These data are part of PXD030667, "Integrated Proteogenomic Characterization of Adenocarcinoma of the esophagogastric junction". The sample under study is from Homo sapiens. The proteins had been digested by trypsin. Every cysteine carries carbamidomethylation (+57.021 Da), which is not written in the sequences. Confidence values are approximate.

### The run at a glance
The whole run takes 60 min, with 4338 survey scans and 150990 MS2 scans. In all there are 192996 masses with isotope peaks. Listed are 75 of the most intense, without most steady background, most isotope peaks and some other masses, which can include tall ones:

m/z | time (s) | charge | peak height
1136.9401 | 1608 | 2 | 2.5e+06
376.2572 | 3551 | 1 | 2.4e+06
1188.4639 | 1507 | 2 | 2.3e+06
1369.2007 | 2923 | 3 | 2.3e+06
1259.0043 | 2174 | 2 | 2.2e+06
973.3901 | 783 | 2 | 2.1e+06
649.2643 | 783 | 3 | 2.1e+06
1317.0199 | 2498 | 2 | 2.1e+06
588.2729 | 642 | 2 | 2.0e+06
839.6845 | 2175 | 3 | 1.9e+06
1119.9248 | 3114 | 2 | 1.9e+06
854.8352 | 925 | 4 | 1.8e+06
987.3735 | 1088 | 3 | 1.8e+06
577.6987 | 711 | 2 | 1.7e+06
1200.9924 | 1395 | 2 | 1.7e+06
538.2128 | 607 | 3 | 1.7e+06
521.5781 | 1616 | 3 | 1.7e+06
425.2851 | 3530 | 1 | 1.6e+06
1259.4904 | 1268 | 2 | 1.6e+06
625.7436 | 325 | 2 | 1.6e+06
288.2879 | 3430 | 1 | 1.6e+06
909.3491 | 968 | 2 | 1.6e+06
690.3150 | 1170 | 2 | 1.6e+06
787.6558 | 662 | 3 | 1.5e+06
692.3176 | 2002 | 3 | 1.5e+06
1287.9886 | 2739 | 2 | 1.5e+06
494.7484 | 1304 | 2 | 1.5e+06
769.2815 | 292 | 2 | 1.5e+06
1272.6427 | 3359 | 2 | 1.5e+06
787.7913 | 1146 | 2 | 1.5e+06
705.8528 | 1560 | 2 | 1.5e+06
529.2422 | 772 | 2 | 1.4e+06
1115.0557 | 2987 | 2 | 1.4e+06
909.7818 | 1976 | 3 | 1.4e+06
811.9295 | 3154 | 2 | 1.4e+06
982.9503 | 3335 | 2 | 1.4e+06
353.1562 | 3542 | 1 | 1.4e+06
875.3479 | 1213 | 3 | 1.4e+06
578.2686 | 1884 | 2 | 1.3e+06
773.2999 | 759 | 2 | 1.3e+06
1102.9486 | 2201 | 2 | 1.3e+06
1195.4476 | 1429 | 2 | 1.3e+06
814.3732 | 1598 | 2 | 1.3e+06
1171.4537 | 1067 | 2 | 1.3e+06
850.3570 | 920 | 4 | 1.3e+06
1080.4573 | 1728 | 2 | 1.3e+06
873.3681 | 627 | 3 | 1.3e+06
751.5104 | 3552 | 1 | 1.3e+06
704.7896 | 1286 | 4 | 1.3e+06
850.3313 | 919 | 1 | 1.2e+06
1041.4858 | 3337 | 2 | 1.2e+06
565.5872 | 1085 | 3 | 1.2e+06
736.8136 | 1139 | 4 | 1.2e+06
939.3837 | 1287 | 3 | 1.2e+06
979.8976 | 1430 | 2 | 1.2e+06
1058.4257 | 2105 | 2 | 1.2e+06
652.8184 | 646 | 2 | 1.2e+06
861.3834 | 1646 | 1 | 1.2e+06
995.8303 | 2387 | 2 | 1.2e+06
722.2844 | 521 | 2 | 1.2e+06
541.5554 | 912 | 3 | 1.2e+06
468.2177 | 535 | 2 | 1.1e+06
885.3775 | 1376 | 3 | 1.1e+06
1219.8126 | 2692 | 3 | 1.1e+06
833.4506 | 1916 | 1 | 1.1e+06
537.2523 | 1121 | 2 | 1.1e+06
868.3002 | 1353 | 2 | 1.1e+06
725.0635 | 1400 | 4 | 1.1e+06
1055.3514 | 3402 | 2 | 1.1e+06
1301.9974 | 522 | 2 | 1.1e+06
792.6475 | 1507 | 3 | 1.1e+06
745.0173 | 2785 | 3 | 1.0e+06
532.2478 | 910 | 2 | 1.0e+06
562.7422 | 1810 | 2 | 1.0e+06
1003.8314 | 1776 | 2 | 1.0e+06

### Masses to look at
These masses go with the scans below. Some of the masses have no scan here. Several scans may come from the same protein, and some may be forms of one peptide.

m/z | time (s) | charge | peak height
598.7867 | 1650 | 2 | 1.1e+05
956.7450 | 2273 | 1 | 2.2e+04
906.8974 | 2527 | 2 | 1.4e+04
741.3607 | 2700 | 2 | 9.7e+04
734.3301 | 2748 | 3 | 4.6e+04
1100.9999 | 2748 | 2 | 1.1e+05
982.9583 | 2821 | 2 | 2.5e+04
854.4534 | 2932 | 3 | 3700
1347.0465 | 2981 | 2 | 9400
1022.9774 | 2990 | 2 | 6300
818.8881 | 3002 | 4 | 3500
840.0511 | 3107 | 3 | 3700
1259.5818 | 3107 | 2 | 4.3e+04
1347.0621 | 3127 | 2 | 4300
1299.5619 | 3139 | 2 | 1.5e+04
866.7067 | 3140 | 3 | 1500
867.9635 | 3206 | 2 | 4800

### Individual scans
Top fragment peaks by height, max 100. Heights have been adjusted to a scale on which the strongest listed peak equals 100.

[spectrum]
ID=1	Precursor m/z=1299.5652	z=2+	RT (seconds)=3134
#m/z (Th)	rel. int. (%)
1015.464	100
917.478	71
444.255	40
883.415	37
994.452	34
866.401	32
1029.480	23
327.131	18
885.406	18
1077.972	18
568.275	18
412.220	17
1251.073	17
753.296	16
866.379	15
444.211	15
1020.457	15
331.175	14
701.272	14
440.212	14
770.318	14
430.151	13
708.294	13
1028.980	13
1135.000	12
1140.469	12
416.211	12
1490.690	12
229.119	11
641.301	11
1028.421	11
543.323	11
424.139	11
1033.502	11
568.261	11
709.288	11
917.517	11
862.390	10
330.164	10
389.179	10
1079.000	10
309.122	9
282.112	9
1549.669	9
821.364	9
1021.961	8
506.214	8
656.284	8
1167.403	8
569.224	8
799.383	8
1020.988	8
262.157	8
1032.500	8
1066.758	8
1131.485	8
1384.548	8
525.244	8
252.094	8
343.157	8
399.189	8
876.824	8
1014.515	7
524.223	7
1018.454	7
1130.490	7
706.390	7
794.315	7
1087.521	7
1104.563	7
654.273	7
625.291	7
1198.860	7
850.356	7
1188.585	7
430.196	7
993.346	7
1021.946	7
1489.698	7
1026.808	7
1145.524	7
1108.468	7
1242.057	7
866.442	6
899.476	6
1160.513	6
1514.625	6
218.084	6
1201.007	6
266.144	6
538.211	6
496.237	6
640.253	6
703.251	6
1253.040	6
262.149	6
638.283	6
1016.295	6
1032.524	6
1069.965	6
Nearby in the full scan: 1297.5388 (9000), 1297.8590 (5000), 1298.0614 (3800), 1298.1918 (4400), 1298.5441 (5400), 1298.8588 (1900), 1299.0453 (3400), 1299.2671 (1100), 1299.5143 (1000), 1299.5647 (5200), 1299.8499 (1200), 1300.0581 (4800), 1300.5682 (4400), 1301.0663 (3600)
Possible identities: {"TDLNPDNLQGGDDLDPNYVLS(ph)SR": "85%", "TDLNPDNLQGGDDLDPNYVLSS(ph)R": "15%"}
Positional isomers that this scan does not fully resolve.
Protein: Creatine kinase B-type (CKB, P12277)
Annotation for the first candidate: 1015.464 is y8; 917.478 is y8-H3PO4; 444.255 is y4-H3PO4; 883.415 is b8; 994.452 is b9-NH3; 1029.480 is y19-H3PO4^2 13C; 327.131 is NPD internal; 1077.972 is y19^2; 568.275 is PDNLQ internal; 753.296 is b7-NH3; 866.379 is b8-NH3; 444.211 is b4; 1020.457 is y18-H2O^2; 331.175 is y3-H3PO4; 440.212 is DLNP internal; 770.318 is b7; 1028.980 is y19-H3PO4^2; 1135.000 is y20^2; 416.211 is a4; 1490.690 is y14-H3PO4 13C; 229.119 is DL internal; 641.301 is y5; 543.323 is y5-H3PO4; 330.164 is b3; 656.284 is b6; 1032.500 is y9-H3PO4; 1131.485 is y9 13C; 524.223 is y4-H2O; 1130.490 is y9; 706.390 is y6-H3PO4; 625.291 is PDNLQG internal; 1489.698 is y14-H3PO4; 262.149 is y2; 638.283 is b6-H2O

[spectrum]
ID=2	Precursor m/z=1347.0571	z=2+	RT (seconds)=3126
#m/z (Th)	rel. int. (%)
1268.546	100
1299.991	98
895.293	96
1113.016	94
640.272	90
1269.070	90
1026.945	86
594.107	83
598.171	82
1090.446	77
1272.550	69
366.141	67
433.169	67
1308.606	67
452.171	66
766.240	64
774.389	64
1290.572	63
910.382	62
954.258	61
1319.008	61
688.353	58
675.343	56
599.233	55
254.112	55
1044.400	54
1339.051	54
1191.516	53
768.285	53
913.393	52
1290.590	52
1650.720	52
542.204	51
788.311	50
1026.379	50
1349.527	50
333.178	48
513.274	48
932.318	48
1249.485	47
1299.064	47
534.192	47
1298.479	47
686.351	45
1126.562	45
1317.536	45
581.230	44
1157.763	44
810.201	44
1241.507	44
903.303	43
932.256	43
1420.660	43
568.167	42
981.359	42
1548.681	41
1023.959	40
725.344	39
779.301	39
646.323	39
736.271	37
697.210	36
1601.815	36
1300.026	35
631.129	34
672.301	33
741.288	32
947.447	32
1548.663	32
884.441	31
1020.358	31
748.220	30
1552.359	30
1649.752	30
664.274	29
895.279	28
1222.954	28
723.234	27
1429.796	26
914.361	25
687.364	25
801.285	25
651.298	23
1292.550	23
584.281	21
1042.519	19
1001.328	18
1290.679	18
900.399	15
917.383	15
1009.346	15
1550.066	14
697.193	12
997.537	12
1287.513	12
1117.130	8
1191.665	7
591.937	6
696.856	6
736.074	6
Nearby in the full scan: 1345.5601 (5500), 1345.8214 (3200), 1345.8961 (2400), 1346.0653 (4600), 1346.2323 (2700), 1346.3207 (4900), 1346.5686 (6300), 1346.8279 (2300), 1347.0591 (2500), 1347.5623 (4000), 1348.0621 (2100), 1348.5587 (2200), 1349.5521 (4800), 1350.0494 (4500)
Possible identities: {"ESSS(ph)PESFITEEVDESSSPQQGTR": "45%", "ESS(ph)SPESFITEEVDESSSPQQGTR": "20%", "ES(ph)SSPESFITEEVDESSSPQQGTR": "15%", "ESSSPES(ph)FITEEVDESSSPQQGTR": "10%"}
Positional isomers that this scan does not fully resolve.
Protein: E3 ubiquitin-protein ligase MGRN1 (MGRN1, O60291)
Annotation for the first candidate: 766.240 is b7-H2O; 599.233 is b6-H3PO4; 1044.400 is b9; 1191.516 is y11; 1290.590 is y12; 1026.379 is b9-H2O; 686.351 is y6; 568.167 is b5; 1548.681 is y14; 697.210 is b6; 947.447 is y9; 1649.752 is y15

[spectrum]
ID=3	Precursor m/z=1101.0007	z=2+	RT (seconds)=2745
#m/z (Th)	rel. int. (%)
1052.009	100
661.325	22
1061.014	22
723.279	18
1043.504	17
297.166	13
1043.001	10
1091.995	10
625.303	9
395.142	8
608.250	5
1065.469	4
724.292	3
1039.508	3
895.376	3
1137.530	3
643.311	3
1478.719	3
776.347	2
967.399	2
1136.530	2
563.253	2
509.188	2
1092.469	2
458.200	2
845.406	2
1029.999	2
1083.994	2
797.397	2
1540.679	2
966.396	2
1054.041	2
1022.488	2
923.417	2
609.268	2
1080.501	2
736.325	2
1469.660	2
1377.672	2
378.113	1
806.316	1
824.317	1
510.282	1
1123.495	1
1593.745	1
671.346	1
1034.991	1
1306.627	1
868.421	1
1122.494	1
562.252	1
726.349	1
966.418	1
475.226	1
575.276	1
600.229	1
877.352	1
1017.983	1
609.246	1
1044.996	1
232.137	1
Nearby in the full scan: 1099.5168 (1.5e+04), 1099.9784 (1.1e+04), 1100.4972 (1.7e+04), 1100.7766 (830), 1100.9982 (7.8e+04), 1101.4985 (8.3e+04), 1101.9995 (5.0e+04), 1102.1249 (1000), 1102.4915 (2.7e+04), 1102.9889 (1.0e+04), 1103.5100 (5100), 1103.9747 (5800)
Possible identities: {"RGT(ph)GGVDTAAVGGVFDVSNADR": "99%"}
Protein: Creatine kinase B-type (CKB, P12277)
Annotation: 1052.009 is prec-H3PO4^2; 661.325 is y6; 723.279 is b7; 297.166 is b3-H3PO4; 1091.995 is prec-H2O^2; 625.303 is b7-H3PO4; 395.142 is b3; 608.250 is b6; 1065.469 is b11; 895.376 is b9; 1137.530 is y11 13C; 643.311 is y6-H2O; 1478.719 is y15; 776.347 is y7; 1136.530 is y11; 509.188 is b5; 1092.469 is prec-NH3^2; 458.200 is y4-NH3; 797.397 is b9-H3PO4; 1540.679 is b16; 966.396 is b10; 1022.488 is y9; 923.417 is y8; 1377.672 is y14; 378.113 is b3-NH3; 806.316 is b8-H2O; 824.317 is b8; 510.282 is b6-H3PO4; 1123.495 is b12 13C; 1593.745 is y16; 1306.627 is y13; 868.421 is b10-H3PO4; 1122.494 is b12; 562.252 is y5; 726.349 is b8-H3PO4; 475.226 is y4; 877.352 is b9-H2O

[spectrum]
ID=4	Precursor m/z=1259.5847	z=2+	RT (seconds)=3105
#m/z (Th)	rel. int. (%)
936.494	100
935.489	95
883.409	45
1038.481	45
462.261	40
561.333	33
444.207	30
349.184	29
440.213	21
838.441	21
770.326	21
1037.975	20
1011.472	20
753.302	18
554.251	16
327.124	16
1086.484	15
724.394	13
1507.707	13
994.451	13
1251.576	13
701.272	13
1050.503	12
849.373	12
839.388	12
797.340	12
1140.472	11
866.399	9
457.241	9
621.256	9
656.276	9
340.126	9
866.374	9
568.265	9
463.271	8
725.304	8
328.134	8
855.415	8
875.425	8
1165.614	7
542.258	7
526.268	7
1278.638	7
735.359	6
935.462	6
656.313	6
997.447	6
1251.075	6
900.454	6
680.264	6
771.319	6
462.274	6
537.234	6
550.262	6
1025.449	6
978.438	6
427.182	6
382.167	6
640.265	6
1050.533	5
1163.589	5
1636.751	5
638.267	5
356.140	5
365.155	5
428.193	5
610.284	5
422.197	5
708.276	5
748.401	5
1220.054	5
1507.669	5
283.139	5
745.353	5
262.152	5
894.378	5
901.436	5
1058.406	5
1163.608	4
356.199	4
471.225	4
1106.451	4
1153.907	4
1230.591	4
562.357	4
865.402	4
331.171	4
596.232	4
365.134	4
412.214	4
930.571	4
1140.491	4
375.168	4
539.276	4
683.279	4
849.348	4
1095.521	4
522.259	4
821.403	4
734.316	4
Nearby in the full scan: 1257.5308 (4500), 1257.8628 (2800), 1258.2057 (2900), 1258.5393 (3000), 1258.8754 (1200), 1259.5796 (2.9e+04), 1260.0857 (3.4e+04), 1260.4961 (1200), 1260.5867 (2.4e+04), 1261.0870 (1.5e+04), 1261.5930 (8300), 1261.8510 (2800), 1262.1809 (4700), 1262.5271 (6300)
Compared with scan 1, the neutral mass is about 79.96 Da lighter. Shared peaks include scan 1's b4, b6, b7, b8 and y2. Moved by the same mass, divided by the ion's charge: that scan's y5 to 561.333, y8 to 935.489, y9 to 1050.533, y19^2 to 1037.975.
Possible identities: {"TDLNPDNLQGGDDLDPNYVLSSR": "99%"}
Protein: Creatine kinase B-type (CKB, P12277)
Annotation: 936.494 is y8 13C; 935.489 is y8; 883.409 is b8; 1038.481 is y19^2 13C; 462.261 is y4; 561.333 is y5; 444.207 is b4; 349.184 is y3; 440.213 is DLNP internal; 838.441 is y7; 770.326 is b7; 1037.975 is y19^2; 1011.472 is b9; 753.302 is b7-NH3; 1086.484 is y20-NH3^2; 724.394 is y6; 1507.707 is y14; 994.451 is b9-NH3; 1251.576 is prec-NH3^2 13C; 1050.503 is b10-H2O; 866.399 is b8-NH3; 656.276 is b6; 855.415 is a8; 1278.638 is y11; 1251.075 is prec-NH3^2; 427.182 is b4-NH3; 1050.533 is y9; 638.267 is b6-H2O; 745.353 is y14-H2O^2; 262.152 is y2; 1163.608 is y10; 865.402 is b8-H2O; 331.171 is y3-H2O; 821.403 is y7-NH3

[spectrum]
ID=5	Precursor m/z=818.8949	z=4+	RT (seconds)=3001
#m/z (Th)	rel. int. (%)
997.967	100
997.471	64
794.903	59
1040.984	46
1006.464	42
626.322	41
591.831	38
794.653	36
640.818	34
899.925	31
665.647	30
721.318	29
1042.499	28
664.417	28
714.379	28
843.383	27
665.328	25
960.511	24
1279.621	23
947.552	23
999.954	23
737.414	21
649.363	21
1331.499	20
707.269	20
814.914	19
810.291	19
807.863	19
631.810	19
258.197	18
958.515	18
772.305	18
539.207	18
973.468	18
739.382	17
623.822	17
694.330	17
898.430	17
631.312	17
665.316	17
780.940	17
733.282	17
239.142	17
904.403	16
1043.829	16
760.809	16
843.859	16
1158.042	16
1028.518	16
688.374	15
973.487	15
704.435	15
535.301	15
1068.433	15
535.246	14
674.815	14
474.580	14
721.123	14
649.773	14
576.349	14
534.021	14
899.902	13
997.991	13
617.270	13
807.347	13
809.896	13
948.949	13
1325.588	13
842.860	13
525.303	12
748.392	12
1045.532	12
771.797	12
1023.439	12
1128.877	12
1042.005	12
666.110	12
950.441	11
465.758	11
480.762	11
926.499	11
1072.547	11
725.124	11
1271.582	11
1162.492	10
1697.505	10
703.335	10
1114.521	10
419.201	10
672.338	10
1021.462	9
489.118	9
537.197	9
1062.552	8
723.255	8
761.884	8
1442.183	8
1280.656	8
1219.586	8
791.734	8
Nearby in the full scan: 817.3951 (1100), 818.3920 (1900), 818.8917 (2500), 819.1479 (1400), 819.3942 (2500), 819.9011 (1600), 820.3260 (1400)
Possible identities: {"KKPGALS(ph)PVSFSPVLAQSLEHDEHSCPFK": "90%"}
Protein: E3 ubiquitin-protein ligase MGRN1 (MGRN1, O60291)
Annotation: 997.967 is y17^2 13C; 997.471 is y17^2; 1040.984 is y18^2; 665.647 is y17^3 13C; 664.417 is b7-H3PO4; 1279.621 is b12; 947.552 is b10-H3PO4; 631.810 is b12-NH3^2; 958.515 is b9; 694.330 is y18^3; 631.312 is b12-H2O^2; 665.316 is y17^3; 904.403 is y7; 1158.042 is y20^2; 1028.518 is b10-NH3; 807.347 is y13^2; 948.949 is y16^2; 842.860 is y14^2; 1045.532 is b10; 1114.521 is y19^2

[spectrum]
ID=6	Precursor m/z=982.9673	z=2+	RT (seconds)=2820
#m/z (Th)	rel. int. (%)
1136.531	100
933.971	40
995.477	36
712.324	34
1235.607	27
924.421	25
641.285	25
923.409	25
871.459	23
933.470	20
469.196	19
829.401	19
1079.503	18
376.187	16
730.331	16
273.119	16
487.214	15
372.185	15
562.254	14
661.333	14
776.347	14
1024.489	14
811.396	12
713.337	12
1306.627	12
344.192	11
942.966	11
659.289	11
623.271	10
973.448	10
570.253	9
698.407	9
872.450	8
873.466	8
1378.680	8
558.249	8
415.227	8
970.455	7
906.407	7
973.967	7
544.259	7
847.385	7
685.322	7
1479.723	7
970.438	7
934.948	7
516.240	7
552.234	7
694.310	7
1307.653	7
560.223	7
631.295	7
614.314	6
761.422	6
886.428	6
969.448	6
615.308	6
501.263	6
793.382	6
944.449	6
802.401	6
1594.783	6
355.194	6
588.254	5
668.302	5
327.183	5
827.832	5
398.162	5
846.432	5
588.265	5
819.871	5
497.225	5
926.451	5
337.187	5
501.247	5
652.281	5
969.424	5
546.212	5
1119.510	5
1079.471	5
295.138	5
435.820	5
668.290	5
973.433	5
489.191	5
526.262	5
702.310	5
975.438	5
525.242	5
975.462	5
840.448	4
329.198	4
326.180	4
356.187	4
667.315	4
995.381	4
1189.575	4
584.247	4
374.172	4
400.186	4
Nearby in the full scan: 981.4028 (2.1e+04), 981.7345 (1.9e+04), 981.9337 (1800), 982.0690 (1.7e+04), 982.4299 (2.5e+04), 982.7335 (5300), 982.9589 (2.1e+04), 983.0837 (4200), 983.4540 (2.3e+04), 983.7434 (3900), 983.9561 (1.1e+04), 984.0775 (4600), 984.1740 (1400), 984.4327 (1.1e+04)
Relative to scan 3, this peptide measures about 236.07 Da lighter. Shared peaks include scan 3's y5, y6, y7, y8, y11 and y13. Moved by the same mass: scan 3's b5 to 273.119 (b4 here), b6 to 372.185 (b5 here), b7 to 487.214 (b6 here), b8 to 588.265 (b7 here), b10 to 730.331 (b9 here).
Possible identities: {"GTGGVDTAAVGGVFDVSNADR": "99%"}
Protein: Creatine kinase B-type (CKB, P12277)
Annotation: 1136.531 is y11; 712.324 is b9-H2O; 1235.607 is y12; 641.285 is b8-H2O; 923.409 is y8; 469.196 is b6-H2O; 829.401 is b10; 1079.503 is y10; 730.331 is b9; 273.119 is b4; 487.214 is b6; 372.185 is b5; 562.254 is y5; 661.333 is y6; 776.347 is y7; 1024.489 is b13-H2O; 811.396 is b10-H2O; 1306.627 is y13; 344.192 is a5; 659.289 is b8; 570.253 is b7-H2O; 906.407 is y8-NH3; 973.967 is prec-H2O^2; 886.428 is b11; 588.265 is b7; 1119.510 is y11-NH3; 1189.575 is b14

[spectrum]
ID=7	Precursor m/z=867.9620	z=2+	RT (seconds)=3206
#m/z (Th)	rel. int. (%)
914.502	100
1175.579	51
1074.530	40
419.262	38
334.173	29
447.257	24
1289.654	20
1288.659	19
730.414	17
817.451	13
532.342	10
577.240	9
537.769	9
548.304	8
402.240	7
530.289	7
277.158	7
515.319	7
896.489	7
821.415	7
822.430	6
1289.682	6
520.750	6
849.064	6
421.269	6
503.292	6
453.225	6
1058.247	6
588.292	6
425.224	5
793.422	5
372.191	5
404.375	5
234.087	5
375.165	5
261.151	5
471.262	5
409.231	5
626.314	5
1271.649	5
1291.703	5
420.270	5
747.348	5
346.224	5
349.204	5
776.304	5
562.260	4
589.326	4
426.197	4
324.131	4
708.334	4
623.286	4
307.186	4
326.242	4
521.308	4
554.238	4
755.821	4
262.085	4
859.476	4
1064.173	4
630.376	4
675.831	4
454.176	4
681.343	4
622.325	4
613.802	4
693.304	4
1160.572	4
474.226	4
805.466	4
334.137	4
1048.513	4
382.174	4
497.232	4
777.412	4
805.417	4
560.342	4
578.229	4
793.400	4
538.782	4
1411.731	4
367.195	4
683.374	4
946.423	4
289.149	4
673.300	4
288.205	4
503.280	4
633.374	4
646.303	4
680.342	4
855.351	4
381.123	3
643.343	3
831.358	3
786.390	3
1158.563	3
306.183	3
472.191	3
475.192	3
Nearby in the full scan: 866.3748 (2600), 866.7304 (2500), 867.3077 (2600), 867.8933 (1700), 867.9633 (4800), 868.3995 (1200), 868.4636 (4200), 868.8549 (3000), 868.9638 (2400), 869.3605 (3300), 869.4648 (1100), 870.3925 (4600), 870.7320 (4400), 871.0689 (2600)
Possible identities: {"LGYILTCPSNLGTGLR": "99%"}
Protein: Creatine kinase B-type (CKB, P12277) (or a close relative)
Annotation: 914.502 is y9; 1175.579 is y11; 1074.530 is y10; 419.262 is a4; 334.173 is b3; 447.257 is b4; 1289.654 is b12; 1288.659 is y12; 730.414 is y7; 817.451 is y8; 537.769 is y10^2; 896.489 is y9-H2O; 821.415 is b7; 503.292 is y5; 588.292 is y11^2; 793.422 is a7; 375.165 is LTC internal; 409.231 is y8^2; 1271.649 is b12-H2O; 262.085 is TC internal; 560.342 is b5; 288.205 is y2; 1158.563 is y11-NH3; 306.183 is a3

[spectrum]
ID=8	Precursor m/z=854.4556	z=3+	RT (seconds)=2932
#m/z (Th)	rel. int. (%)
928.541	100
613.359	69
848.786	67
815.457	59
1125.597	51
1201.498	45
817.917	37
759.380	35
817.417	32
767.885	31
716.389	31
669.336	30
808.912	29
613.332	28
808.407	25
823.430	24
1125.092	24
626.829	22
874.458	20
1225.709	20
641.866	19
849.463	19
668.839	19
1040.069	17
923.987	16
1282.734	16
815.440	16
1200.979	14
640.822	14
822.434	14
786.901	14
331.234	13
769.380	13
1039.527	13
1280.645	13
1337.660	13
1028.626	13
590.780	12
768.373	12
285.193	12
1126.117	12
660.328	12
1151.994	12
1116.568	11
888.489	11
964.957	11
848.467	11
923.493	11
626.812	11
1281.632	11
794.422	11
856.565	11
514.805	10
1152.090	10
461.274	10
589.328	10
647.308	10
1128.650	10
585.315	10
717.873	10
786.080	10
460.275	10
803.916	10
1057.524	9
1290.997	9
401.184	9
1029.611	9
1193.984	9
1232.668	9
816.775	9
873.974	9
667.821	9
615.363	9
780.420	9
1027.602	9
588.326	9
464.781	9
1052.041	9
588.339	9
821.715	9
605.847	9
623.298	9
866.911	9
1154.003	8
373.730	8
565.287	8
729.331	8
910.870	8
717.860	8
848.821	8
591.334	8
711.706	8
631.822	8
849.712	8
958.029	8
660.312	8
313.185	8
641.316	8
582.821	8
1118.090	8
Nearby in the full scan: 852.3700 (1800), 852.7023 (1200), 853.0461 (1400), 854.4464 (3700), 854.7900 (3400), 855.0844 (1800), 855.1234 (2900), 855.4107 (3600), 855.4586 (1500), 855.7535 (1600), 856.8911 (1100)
Possible identities: {"VGGVGNYKLGGNYGPTVLVQQEALK": "99%"}
Protein: Branched-chain-amino-acid aminotransferase, mitochondrial (BCAT2, O15382)
Annotation: 928.541 is y8; 613.359 is y11^2; 848.786 is prec-NH3^3; 815.457 is y7; 1125.597 is y21^2 13C; 817.917 is b17^2 13C; 817.417 is b17^2; 767.885 is b16^2; 716.389 is y6; 669.336 is b14^2 13C; 808.912 is b17-NH3^2; 808.407 is b17-H2O^2; 1125.092 is y21^2; 1225.709 is y11; 641.866 is y12^2; 668.839 is b14^2; 923.987 is b19^2 13C; 1282.734 is y12; 331.234 is y3; 285.193 is a4; 660.328 is b14-NH3^2; 1116.568 is b12; 888.489 is b9; 848.467 is prec-H2O^3; 923.493 is b19^2; 647.308 is b7; 1128.650 is y10; 460.275 is y4; 780.420 is y14^2; 1027.602 is y9; 464.781 is y8^2; 588.339 is y5; 958.029 is y18^2; 313.185 is b4

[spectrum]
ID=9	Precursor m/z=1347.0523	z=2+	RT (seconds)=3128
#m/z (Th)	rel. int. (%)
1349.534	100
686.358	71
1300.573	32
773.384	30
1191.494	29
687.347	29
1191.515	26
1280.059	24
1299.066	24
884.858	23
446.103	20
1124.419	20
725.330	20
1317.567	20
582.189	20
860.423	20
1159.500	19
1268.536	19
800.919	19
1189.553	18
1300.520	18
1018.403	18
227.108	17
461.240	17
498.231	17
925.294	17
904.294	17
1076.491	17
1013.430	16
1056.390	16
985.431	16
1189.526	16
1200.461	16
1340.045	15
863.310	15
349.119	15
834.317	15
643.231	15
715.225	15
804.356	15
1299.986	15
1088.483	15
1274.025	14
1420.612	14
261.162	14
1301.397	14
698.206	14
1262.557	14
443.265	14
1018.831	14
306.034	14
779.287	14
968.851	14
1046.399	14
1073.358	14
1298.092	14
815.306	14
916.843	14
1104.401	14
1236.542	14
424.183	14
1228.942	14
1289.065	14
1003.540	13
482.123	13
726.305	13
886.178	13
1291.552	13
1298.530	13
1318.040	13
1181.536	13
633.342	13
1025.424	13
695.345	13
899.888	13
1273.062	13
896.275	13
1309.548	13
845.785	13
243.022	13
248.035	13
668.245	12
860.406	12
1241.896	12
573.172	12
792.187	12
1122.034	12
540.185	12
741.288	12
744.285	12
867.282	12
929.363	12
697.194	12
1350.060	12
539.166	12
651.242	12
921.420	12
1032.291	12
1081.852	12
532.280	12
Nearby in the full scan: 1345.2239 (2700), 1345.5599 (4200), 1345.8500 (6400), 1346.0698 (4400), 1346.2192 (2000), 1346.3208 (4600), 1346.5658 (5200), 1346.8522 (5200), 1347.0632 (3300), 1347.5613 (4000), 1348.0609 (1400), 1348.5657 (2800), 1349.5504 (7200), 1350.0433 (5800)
Possible identities: {"ESSS(ph)PESFITEEVDESSSPQQGTR": "40%", "ESS(ph)SPESFITEEVDESSSPQQGTR": "15%", "ESSSPESFIT(ph)EEVDESSSPQQGTR": "10%", "ESSSPES(ph)FITEEVDESSSPQQGTR": "10%", "other": "25%"}
Positional isomers that this scan does not fully resolve.
Protein: E3 ubiquitin-protein ligase MGRN1 (MGRN1, O60291), if the peptide is right
Annotation for the first candidate: 686.358 is y6; 773.384 is y7; 1191.515 is y11; 860.423 is y8; 461.240 is y4; 1076.491 is y10; 1274.025 is y23-NH3^2; 1298.092 is prec-H3PO4^2; 697.194 is b6

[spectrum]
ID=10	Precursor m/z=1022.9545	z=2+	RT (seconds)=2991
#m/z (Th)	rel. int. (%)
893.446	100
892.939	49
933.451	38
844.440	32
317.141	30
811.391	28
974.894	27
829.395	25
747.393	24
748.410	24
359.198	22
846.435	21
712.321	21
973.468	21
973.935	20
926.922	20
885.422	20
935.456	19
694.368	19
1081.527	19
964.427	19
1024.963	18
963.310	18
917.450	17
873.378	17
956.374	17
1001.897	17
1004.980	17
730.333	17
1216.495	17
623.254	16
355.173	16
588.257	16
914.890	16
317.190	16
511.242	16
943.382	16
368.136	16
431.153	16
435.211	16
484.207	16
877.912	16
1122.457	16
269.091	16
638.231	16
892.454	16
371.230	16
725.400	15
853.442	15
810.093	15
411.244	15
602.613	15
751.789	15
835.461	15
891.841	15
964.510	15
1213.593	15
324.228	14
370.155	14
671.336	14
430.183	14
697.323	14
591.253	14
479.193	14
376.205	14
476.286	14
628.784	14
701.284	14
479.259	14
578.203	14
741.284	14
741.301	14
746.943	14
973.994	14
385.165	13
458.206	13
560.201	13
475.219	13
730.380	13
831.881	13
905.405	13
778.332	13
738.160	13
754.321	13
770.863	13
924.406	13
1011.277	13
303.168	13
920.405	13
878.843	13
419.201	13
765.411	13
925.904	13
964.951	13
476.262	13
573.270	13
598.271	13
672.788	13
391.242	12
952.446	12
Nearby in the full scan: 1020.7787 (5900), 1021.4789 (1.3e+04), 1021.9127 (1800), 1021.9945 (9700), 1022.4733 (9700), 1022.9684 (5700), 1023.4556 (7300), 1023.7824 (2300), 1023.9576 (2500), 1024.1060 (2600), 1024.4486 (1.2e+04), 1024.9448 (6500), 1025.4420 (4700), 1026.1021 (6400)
Against scan 6, this peptide measures about 79.97 Da heavier. Recurring here: scan 6's b7, b9 and b10. Shifted by that mass: that scan's y6 to 741.301, y11 to 1216.495.
Possible identities: {"GTGGVDTAAVGGVFDVS(ph)NADR": "90%"}
Protein: Creatine kinase B-type (CKB, P12277)
Annotation: 811.391 is b10-H2O; 829.395 is b10; 712.321 is b9-H2O; 730.333 is b9; 1216.495 is y11; 588.257 is b7; 741.301 is y6; 458.206 is y4-NH3; 475.219 is y4; 905.405 is y8-H3PO4

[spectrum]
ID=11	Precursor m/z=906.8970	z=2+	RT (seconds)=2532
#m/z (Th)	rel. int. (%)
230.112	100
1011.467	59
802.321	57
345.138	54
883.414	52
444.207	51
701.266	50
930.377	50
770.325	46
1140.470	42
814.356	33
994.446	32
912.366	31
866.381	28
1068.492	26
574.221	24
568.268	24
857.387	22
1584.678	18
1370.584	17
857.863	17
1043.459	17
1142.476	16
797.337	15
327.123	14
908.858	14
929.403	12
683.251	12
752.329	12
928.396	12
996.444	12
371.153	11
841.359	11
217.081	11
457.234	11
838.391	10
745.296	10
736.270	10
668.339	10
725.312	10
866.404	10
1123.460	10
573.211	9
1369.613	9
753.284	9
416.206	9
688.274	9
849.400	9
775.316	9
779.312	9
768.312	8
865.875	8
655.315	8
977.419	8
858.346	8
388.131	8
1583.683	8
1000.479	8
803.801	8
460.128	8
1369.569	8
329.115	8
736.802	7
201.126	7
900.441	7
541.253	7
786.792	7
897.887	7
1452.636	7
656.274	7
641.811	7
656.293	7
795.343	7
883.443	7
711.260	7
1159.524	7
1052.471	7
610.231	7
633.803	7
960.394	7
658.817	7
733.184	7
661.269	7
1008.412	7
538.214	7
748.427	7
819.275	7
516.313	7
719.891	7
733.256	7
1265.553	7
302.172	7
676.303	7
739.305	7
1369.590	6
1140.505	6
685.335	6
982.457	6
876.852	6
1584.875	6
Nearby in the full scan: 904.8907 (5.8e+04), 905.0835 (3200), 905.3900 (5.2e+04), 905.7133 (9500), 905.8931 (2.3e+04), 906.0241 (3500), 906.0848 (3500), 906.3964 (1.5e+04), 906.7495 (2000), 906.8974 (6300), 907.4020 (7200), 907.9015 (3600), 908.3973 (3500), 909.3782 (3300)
Relative to scan 4, this peptide measures about 705.38 Da lighter. Shared peaks include that scan's b4, b7, b8 and b9. Moved by the same mass: scan 4's y8 to 230.112 (y2 here), y14 to 802.321 (y8 here).
Possible identities: {"TDLNPDNLQGGDDLDPN": "99%"}
Protein: Creatine kinase B-type (CKB, P12277)
Annotation: 230.112 is y2; 1011.467 is b9; 802.321 is y8; 345.138 is y3; 883.414 is b8; 444.207 is b4; 930.377 is y9; 770.325 is b7; 1140.470 is y11-NH3; 994.446 is b9-NH3; 912.366 is y9-H2O; 866.381 is b8-NH3; 1068.492 is b10; 568.268 is PDNLQ internal; 1043.459 is y10; 327.123 is y3-H2O; 752.329 is b7-H2O; 217.081 is b2; 745.296 is y7; 688.274 is y6; 1583.683 is b15; 541.253 is b5; 897.887 is prec-H2O^2; 656.293 is b6; 302.172 is a3; 1369.590 is y13

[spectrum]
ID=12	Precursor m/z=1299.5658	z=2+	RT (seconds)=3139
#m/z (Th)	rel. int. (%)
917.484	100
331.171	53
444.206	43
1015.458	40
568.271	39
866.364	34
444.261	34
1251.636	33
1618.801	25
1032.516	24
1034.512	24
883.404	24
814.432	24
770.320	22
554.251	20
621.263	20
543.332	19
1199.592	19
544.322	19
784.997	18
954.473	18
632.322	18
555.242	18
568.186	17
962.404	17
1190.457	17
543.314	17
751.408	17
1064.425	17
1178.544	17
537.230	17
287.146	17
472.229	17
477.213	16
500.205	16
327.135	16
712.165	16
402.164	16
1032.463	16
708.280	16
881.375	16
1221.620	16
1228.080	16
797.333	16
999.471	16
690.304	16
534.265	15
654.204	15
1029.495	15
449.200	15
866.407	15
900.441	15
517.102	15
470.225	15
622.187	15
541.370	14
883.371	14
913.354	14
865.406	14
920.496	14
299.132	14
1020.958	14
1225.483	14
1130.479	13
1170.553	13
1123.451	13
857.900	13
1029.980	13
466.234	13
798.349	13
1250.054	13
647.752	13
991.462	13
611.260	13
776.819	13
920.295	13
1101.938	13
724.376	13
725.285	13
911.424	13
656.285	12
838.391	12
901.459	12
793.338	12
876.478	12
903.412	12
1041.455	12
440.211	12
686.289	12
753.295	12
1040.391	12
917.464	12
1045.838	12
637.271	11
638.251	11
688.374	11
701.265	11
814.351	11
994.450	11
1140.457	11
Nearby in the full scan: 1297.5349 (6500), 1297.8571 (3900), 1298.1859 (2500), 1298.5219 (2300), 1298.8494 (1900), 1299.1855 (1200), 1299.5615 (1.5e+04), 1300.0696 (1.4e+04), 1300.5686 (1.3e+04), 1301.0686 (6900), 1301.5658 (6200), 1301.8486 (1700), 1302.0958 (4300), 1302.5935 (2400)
Same precursor as scan 1 and at about the same time. A modification may sit on another residue here, which would move the fragments between the two sites. Shared peaks include that scan's b4, b6, b7, b8, y8 and y9.
Possible identities: {"TDLNPDNLQGGDDLDPNYVLSS(ph)R": "55%", "TDLNPDNLQGGDDLDPNYVLS(ph)SR": "35%"}
Positional isomers that this scan does not fully resolve.
Protein: Creatine kinase B-type (CKB, P12277)
Annotation for the first candidate: 917.484 is y8-H3PO4; 331.171 is y3-H3PO4; 444.206 is b4; 1015.458 is y8; 568.271 is PDNLQ internal; 444.261 is y4-H3PO4; 1032.516 is y9-H3PO4; 883.404 is b8; 770.320 is b7; 543.332 is y5-H3PO4; 866.407 is b8-H2O 13C; 865.406 is b8-H2O; 1130.479 is y9; 656.285 is b6; 440.211 is DLNP internal; 753.295 is b7-NH3; 994.450 is b9-NH3

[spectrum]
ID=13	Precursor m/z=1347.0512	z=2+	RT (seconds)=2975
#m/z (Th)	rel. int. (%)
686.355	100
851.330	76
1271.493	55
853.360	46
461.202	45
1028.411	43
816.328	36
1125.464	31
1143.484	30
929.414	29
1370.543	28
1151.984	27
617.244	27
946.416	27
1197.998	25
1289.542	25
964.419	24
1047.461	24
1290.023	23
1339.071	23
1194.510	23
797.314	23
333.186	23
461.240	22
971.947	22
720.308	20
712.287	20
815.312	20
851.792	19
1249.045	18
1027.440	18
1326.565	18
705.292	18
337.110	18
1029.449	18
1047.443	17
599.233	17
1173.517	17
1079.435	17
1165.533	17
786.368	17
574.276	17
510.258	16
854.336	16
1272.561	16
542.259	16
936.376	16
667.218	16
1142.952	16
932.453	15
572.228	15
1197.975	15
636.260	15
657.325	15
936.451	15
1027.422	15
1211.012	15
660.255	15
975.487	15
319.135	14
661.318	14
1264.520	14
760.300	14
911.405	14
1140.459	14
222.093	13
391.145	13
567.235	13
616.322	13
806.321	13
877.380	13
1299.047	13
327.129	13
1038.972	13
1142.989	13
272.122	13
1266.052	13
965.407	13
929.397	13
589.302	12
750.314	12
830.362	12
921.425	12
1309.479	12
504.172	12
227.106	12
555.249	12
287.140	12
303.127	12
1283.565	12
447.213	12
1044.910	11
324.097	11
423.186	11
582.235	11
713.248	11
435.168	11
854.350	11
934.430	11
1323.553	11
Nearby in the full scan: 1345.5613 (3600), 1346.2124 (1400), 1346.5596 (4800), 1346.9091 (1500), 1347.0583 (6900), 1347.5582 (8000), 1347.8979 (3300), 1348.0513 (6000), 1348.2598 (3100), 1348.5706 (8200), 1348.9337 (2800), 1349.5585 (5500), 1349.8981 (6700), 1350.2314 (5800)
Possible identities: {"ESSSPESFITEEVDESSS(ph)PQQGTR": "70%", "ESSSPESFITEEVDES(ph)SSPQQGTR": "20%", "ESSSPESFITEEVDESS(ph)SPQQGTR": "10%"}
Positional isomers that this scan does not fully resolve.
Protein: E3 ubiquitin-protein ligase MGRN1 (MGRN1, O60291)
Annotation for the first candidate: 686.355 is y6; 851.330 is b8; 1271.493 is y11; 853.360 is y7; 461.202 is PESF internal; 1143.484 is y20-NH3^2; 1370.543 is y12; 1151.984 is y20^2; 617.244 is b6; 946.416 is b9-H2O; 964.419 is b9; 1047.461 is b10-H2O; 1194.510 is b11; 333.186 is y3; 461.240 is y4; 599.233 is b6-H2O; 1173.517 is y11-H3PO4; 1272.561 is y12-H3PO4; 1027.422 is y9; 391.145 is b4; 806.321 is y14-NH3^2; 1142.989 is y20-H2O^2; 272.122 is SSP internal; 589.302 is y5; 750.314 is y13^2; 1323.553 is b12

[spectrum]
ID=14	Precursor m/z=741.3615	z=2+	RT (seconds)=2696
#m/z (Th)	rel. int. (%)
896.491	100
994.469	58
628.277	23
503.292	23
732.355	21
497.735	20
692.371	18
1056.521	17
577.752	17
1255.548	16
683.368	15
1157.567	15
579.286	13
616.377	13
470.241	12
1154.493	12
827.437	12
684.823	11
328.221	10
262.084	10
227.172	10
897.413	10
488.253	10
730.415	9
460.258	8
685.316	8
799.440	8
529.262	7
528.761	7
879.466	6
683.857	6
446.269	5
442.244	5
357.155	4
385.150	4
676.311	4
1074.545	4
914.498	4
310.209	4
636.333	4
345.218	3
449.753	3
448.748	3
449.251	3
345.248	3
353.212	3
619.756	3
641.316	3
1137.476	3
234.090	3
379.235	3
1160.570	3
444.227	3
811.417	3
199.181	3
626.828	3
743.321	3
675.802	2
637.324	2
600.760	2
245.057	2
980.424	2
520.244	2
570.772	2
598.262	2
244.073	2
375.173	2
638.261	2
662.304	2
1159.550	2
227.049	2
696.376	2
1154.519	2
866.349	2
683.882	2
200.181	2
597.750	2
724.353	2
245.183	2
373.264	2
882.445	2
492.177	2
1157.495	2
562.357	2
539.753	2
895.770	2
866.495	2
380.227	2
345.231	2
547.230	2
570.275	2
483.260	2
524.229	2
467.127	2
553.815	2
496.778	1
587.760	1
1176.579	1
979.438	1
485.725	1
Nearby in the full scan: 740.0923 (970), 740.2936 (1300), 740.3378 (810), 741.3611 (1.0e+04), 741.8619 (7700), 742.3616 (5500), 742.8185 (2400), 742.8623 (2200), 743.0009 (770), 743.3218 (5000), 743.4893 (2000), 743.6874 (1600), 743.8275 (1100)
Possible identities: {"ILTCPS(ph)NLGTGLR": "99%"}
Protein: Creatine kinase B-type (CKB, P12277) (or a close relative)
Annotation: 896.491 is y9-H3PO4; 994.469 is y9; 628.277 is y11^2; 503.292 is y5; 732.355 is prec-H2O^2; 497.735 is y9^2; 692.371 is prec-H3PO4^2; 1056.521 is y10-H3PO4; 577.752 is y10^2; 1255.548 is y11; 1157.567 is y11-H3PO4; 579.286 is y11-H3PO4^2; 616.377 is y6; 470.241 is b4-H2O; 1154.493 is y10; 684.823 is y12^2; 328.221 is b3; 262.084 is TC internal; 227.172 is b2; 897.413 is y8; 488.253 is b4; 730.415 is y7; 460.258 is a4; 799.440 is y8-H3PO4; 529.262 is y10-H3PO4^2 13C; 528.761 is y10-H3PO4^2; 446.269 is y4; 676.311 is y12-NH3^2; 310.209 is b3-H2O; 449.753 is y9-H3PO4^2 13C2; 448.748 is y9-H3PO4^2; 449.251 is y9-H3PO4^2 13C; 619.756 is y11-NH3^2; 1137.476 is y10-NH3; 234.090 is TC-CO internal; 199.181 is a2; 675.802 is y12-H2O^2; 244.073 is TC-H2O internal; 866.349 is b7; 345.231 is y3; 979.438 is b8

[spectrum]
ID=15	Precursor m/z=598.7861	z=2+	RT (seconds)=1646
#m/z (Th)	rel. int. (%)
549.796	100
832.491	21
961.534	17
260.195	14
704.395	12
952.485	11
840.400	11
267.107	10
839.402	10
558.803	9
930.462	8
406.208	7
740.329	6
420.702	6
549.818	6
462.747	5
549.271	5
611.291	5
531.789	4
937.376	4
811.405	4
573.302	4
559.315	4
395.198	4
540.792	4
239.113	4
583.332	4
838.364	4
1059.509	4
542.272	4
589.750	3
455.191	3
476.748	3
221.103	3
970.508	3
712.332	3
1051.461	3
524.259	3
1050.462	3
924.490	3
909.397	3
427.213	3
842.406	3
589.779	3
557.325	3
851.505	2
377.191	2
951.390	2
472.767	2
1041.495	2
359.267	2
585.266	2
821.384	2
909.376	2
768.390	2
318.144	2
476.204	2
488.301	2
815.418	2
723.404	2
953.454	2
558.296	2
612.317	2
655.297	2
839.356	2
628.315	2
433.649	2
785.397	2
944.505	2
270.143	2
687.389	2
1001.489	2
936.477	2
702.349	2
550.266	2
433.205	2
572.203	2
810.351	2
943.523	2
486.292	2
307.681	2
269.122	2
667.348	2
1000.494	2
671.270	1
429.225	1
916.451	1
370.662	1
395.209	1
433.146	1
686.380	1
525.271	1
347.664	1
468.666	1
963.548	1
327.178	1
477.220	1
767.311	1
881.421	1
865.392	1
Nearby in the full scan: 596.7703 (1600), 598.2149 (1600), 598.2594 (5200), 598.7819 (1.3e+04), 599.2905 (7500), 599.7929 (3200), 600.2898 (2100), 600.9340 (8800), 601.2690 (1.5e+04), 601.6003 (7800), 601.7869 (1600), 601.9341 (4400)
Possible identities: {"HEKFS(ph)EVLK": "99%"}
Protein: Creatine kinase B-type (CKB, P12277)
Annotation: 549.796 is prec-H3PO4^2; 832.491 is y7-H3PO4; 961.534 is y8-H3PO4; 260.195 is y2; 704.395 is y6-H3PO4; 952.485 is b8-H3PO4; 840.400 is b7-H3PO4 13C; 267.107 is b2; 839.402 is b7-H3PO4; 930.462 is y7; 740.329 is b6-H3PO4; 611.291 is b5-H3PO4; 937.376 is b7; 239.113 is a2; 1059.509 is y8; 542.272 is b4; 476.748 is b8-H3PO4^2; 1051.461 is b8 13C; 524.259 is b4-H2O; 1050.462 is b8; 589.779 is prec-H2O^2; 557.325 is y5-H3PO4; 377.191 is b3-H2O; 1041.495 is y8-H2O; 359.267 is y3; 909.376 is a7; 488.301 is y4; 655.297 is y5; 395.209 is b3

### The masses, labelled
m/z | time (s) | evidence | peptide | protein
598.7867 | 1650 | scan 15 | HEKFS(ph)EVLK | CKB
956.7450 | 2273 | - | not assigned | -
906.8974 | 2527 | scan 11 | TDLNPDNLQGGDDLDPN | CKB
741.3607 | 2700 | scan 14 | ILTCPS(ph)NLGTGLR | CKB (or a close relative)
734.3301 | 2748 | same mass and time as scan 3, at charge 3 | RGT(ph)GGVDTAAVGGVFDVSNADR | CKB
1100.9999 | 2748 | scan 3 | RGT(ph)GGVDTAAVGGVFDVSNADR | CKB
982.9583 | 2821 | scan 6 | GTGGVDTAAVGGVFDVSNADR | CKB
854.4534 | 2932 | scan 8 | VGGVGNYKLGGNYGPTVLVQQEALK | BCAT2
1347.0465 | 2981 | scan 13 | ESSSPESFITEEVDESSS(ph)PQQGTR (site uncertain) | MGRN1
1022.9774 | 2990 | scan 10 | GTGGVDTAAVGGVFDVS(ph)NADR | CKB
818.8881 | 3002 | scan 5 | KKPGALS(ph)PVSFSPVLAQSLEHDEHSCPFK | MGRN1
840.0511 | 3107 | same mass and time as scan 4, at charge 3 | TDLNPDNLQGGDDLDPNYVLSSR | CKB
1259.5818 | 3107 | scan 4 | TDLNPDNLQGGDDLDPNYVLSSR | CKB
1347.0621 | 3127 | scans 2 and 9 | ESSS(ph)PESFITEEVDESSSPQQGTR (site uncertain) | MGRN1
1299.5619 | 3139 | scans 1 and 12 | TDLNPDNLQGGDDLDPNYVLS(ph)SR (site uncertain) | CKB
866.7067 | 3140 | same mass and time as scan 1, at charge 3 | TDLNPDNLQGGDDLDPNYVLS(ph)SR (site uncertain) | CKB
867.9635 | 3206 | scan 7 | LGYILTCPSNLGTGLR | CKB (or a close relative)

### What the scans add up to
- Scans 1, 3, 4, 6, 7, 10, 11, 12, 14 and 15: 7 peptides of Creatine kinase B-type (CKB, P12277). These scans cover residues 108-130, 277-292, 305-313 and 320-341 of its 381 residues. 2 of the peptides could also come from a close relative.
- Scans 2, 5 and 13: 2 peptides of E3 ubiquitin-protein ligase MGRN1 (MGRN1, O60291). These scans cover residues 331-359 and 489-512 of its 552 residues. Scan 9 may belong here too.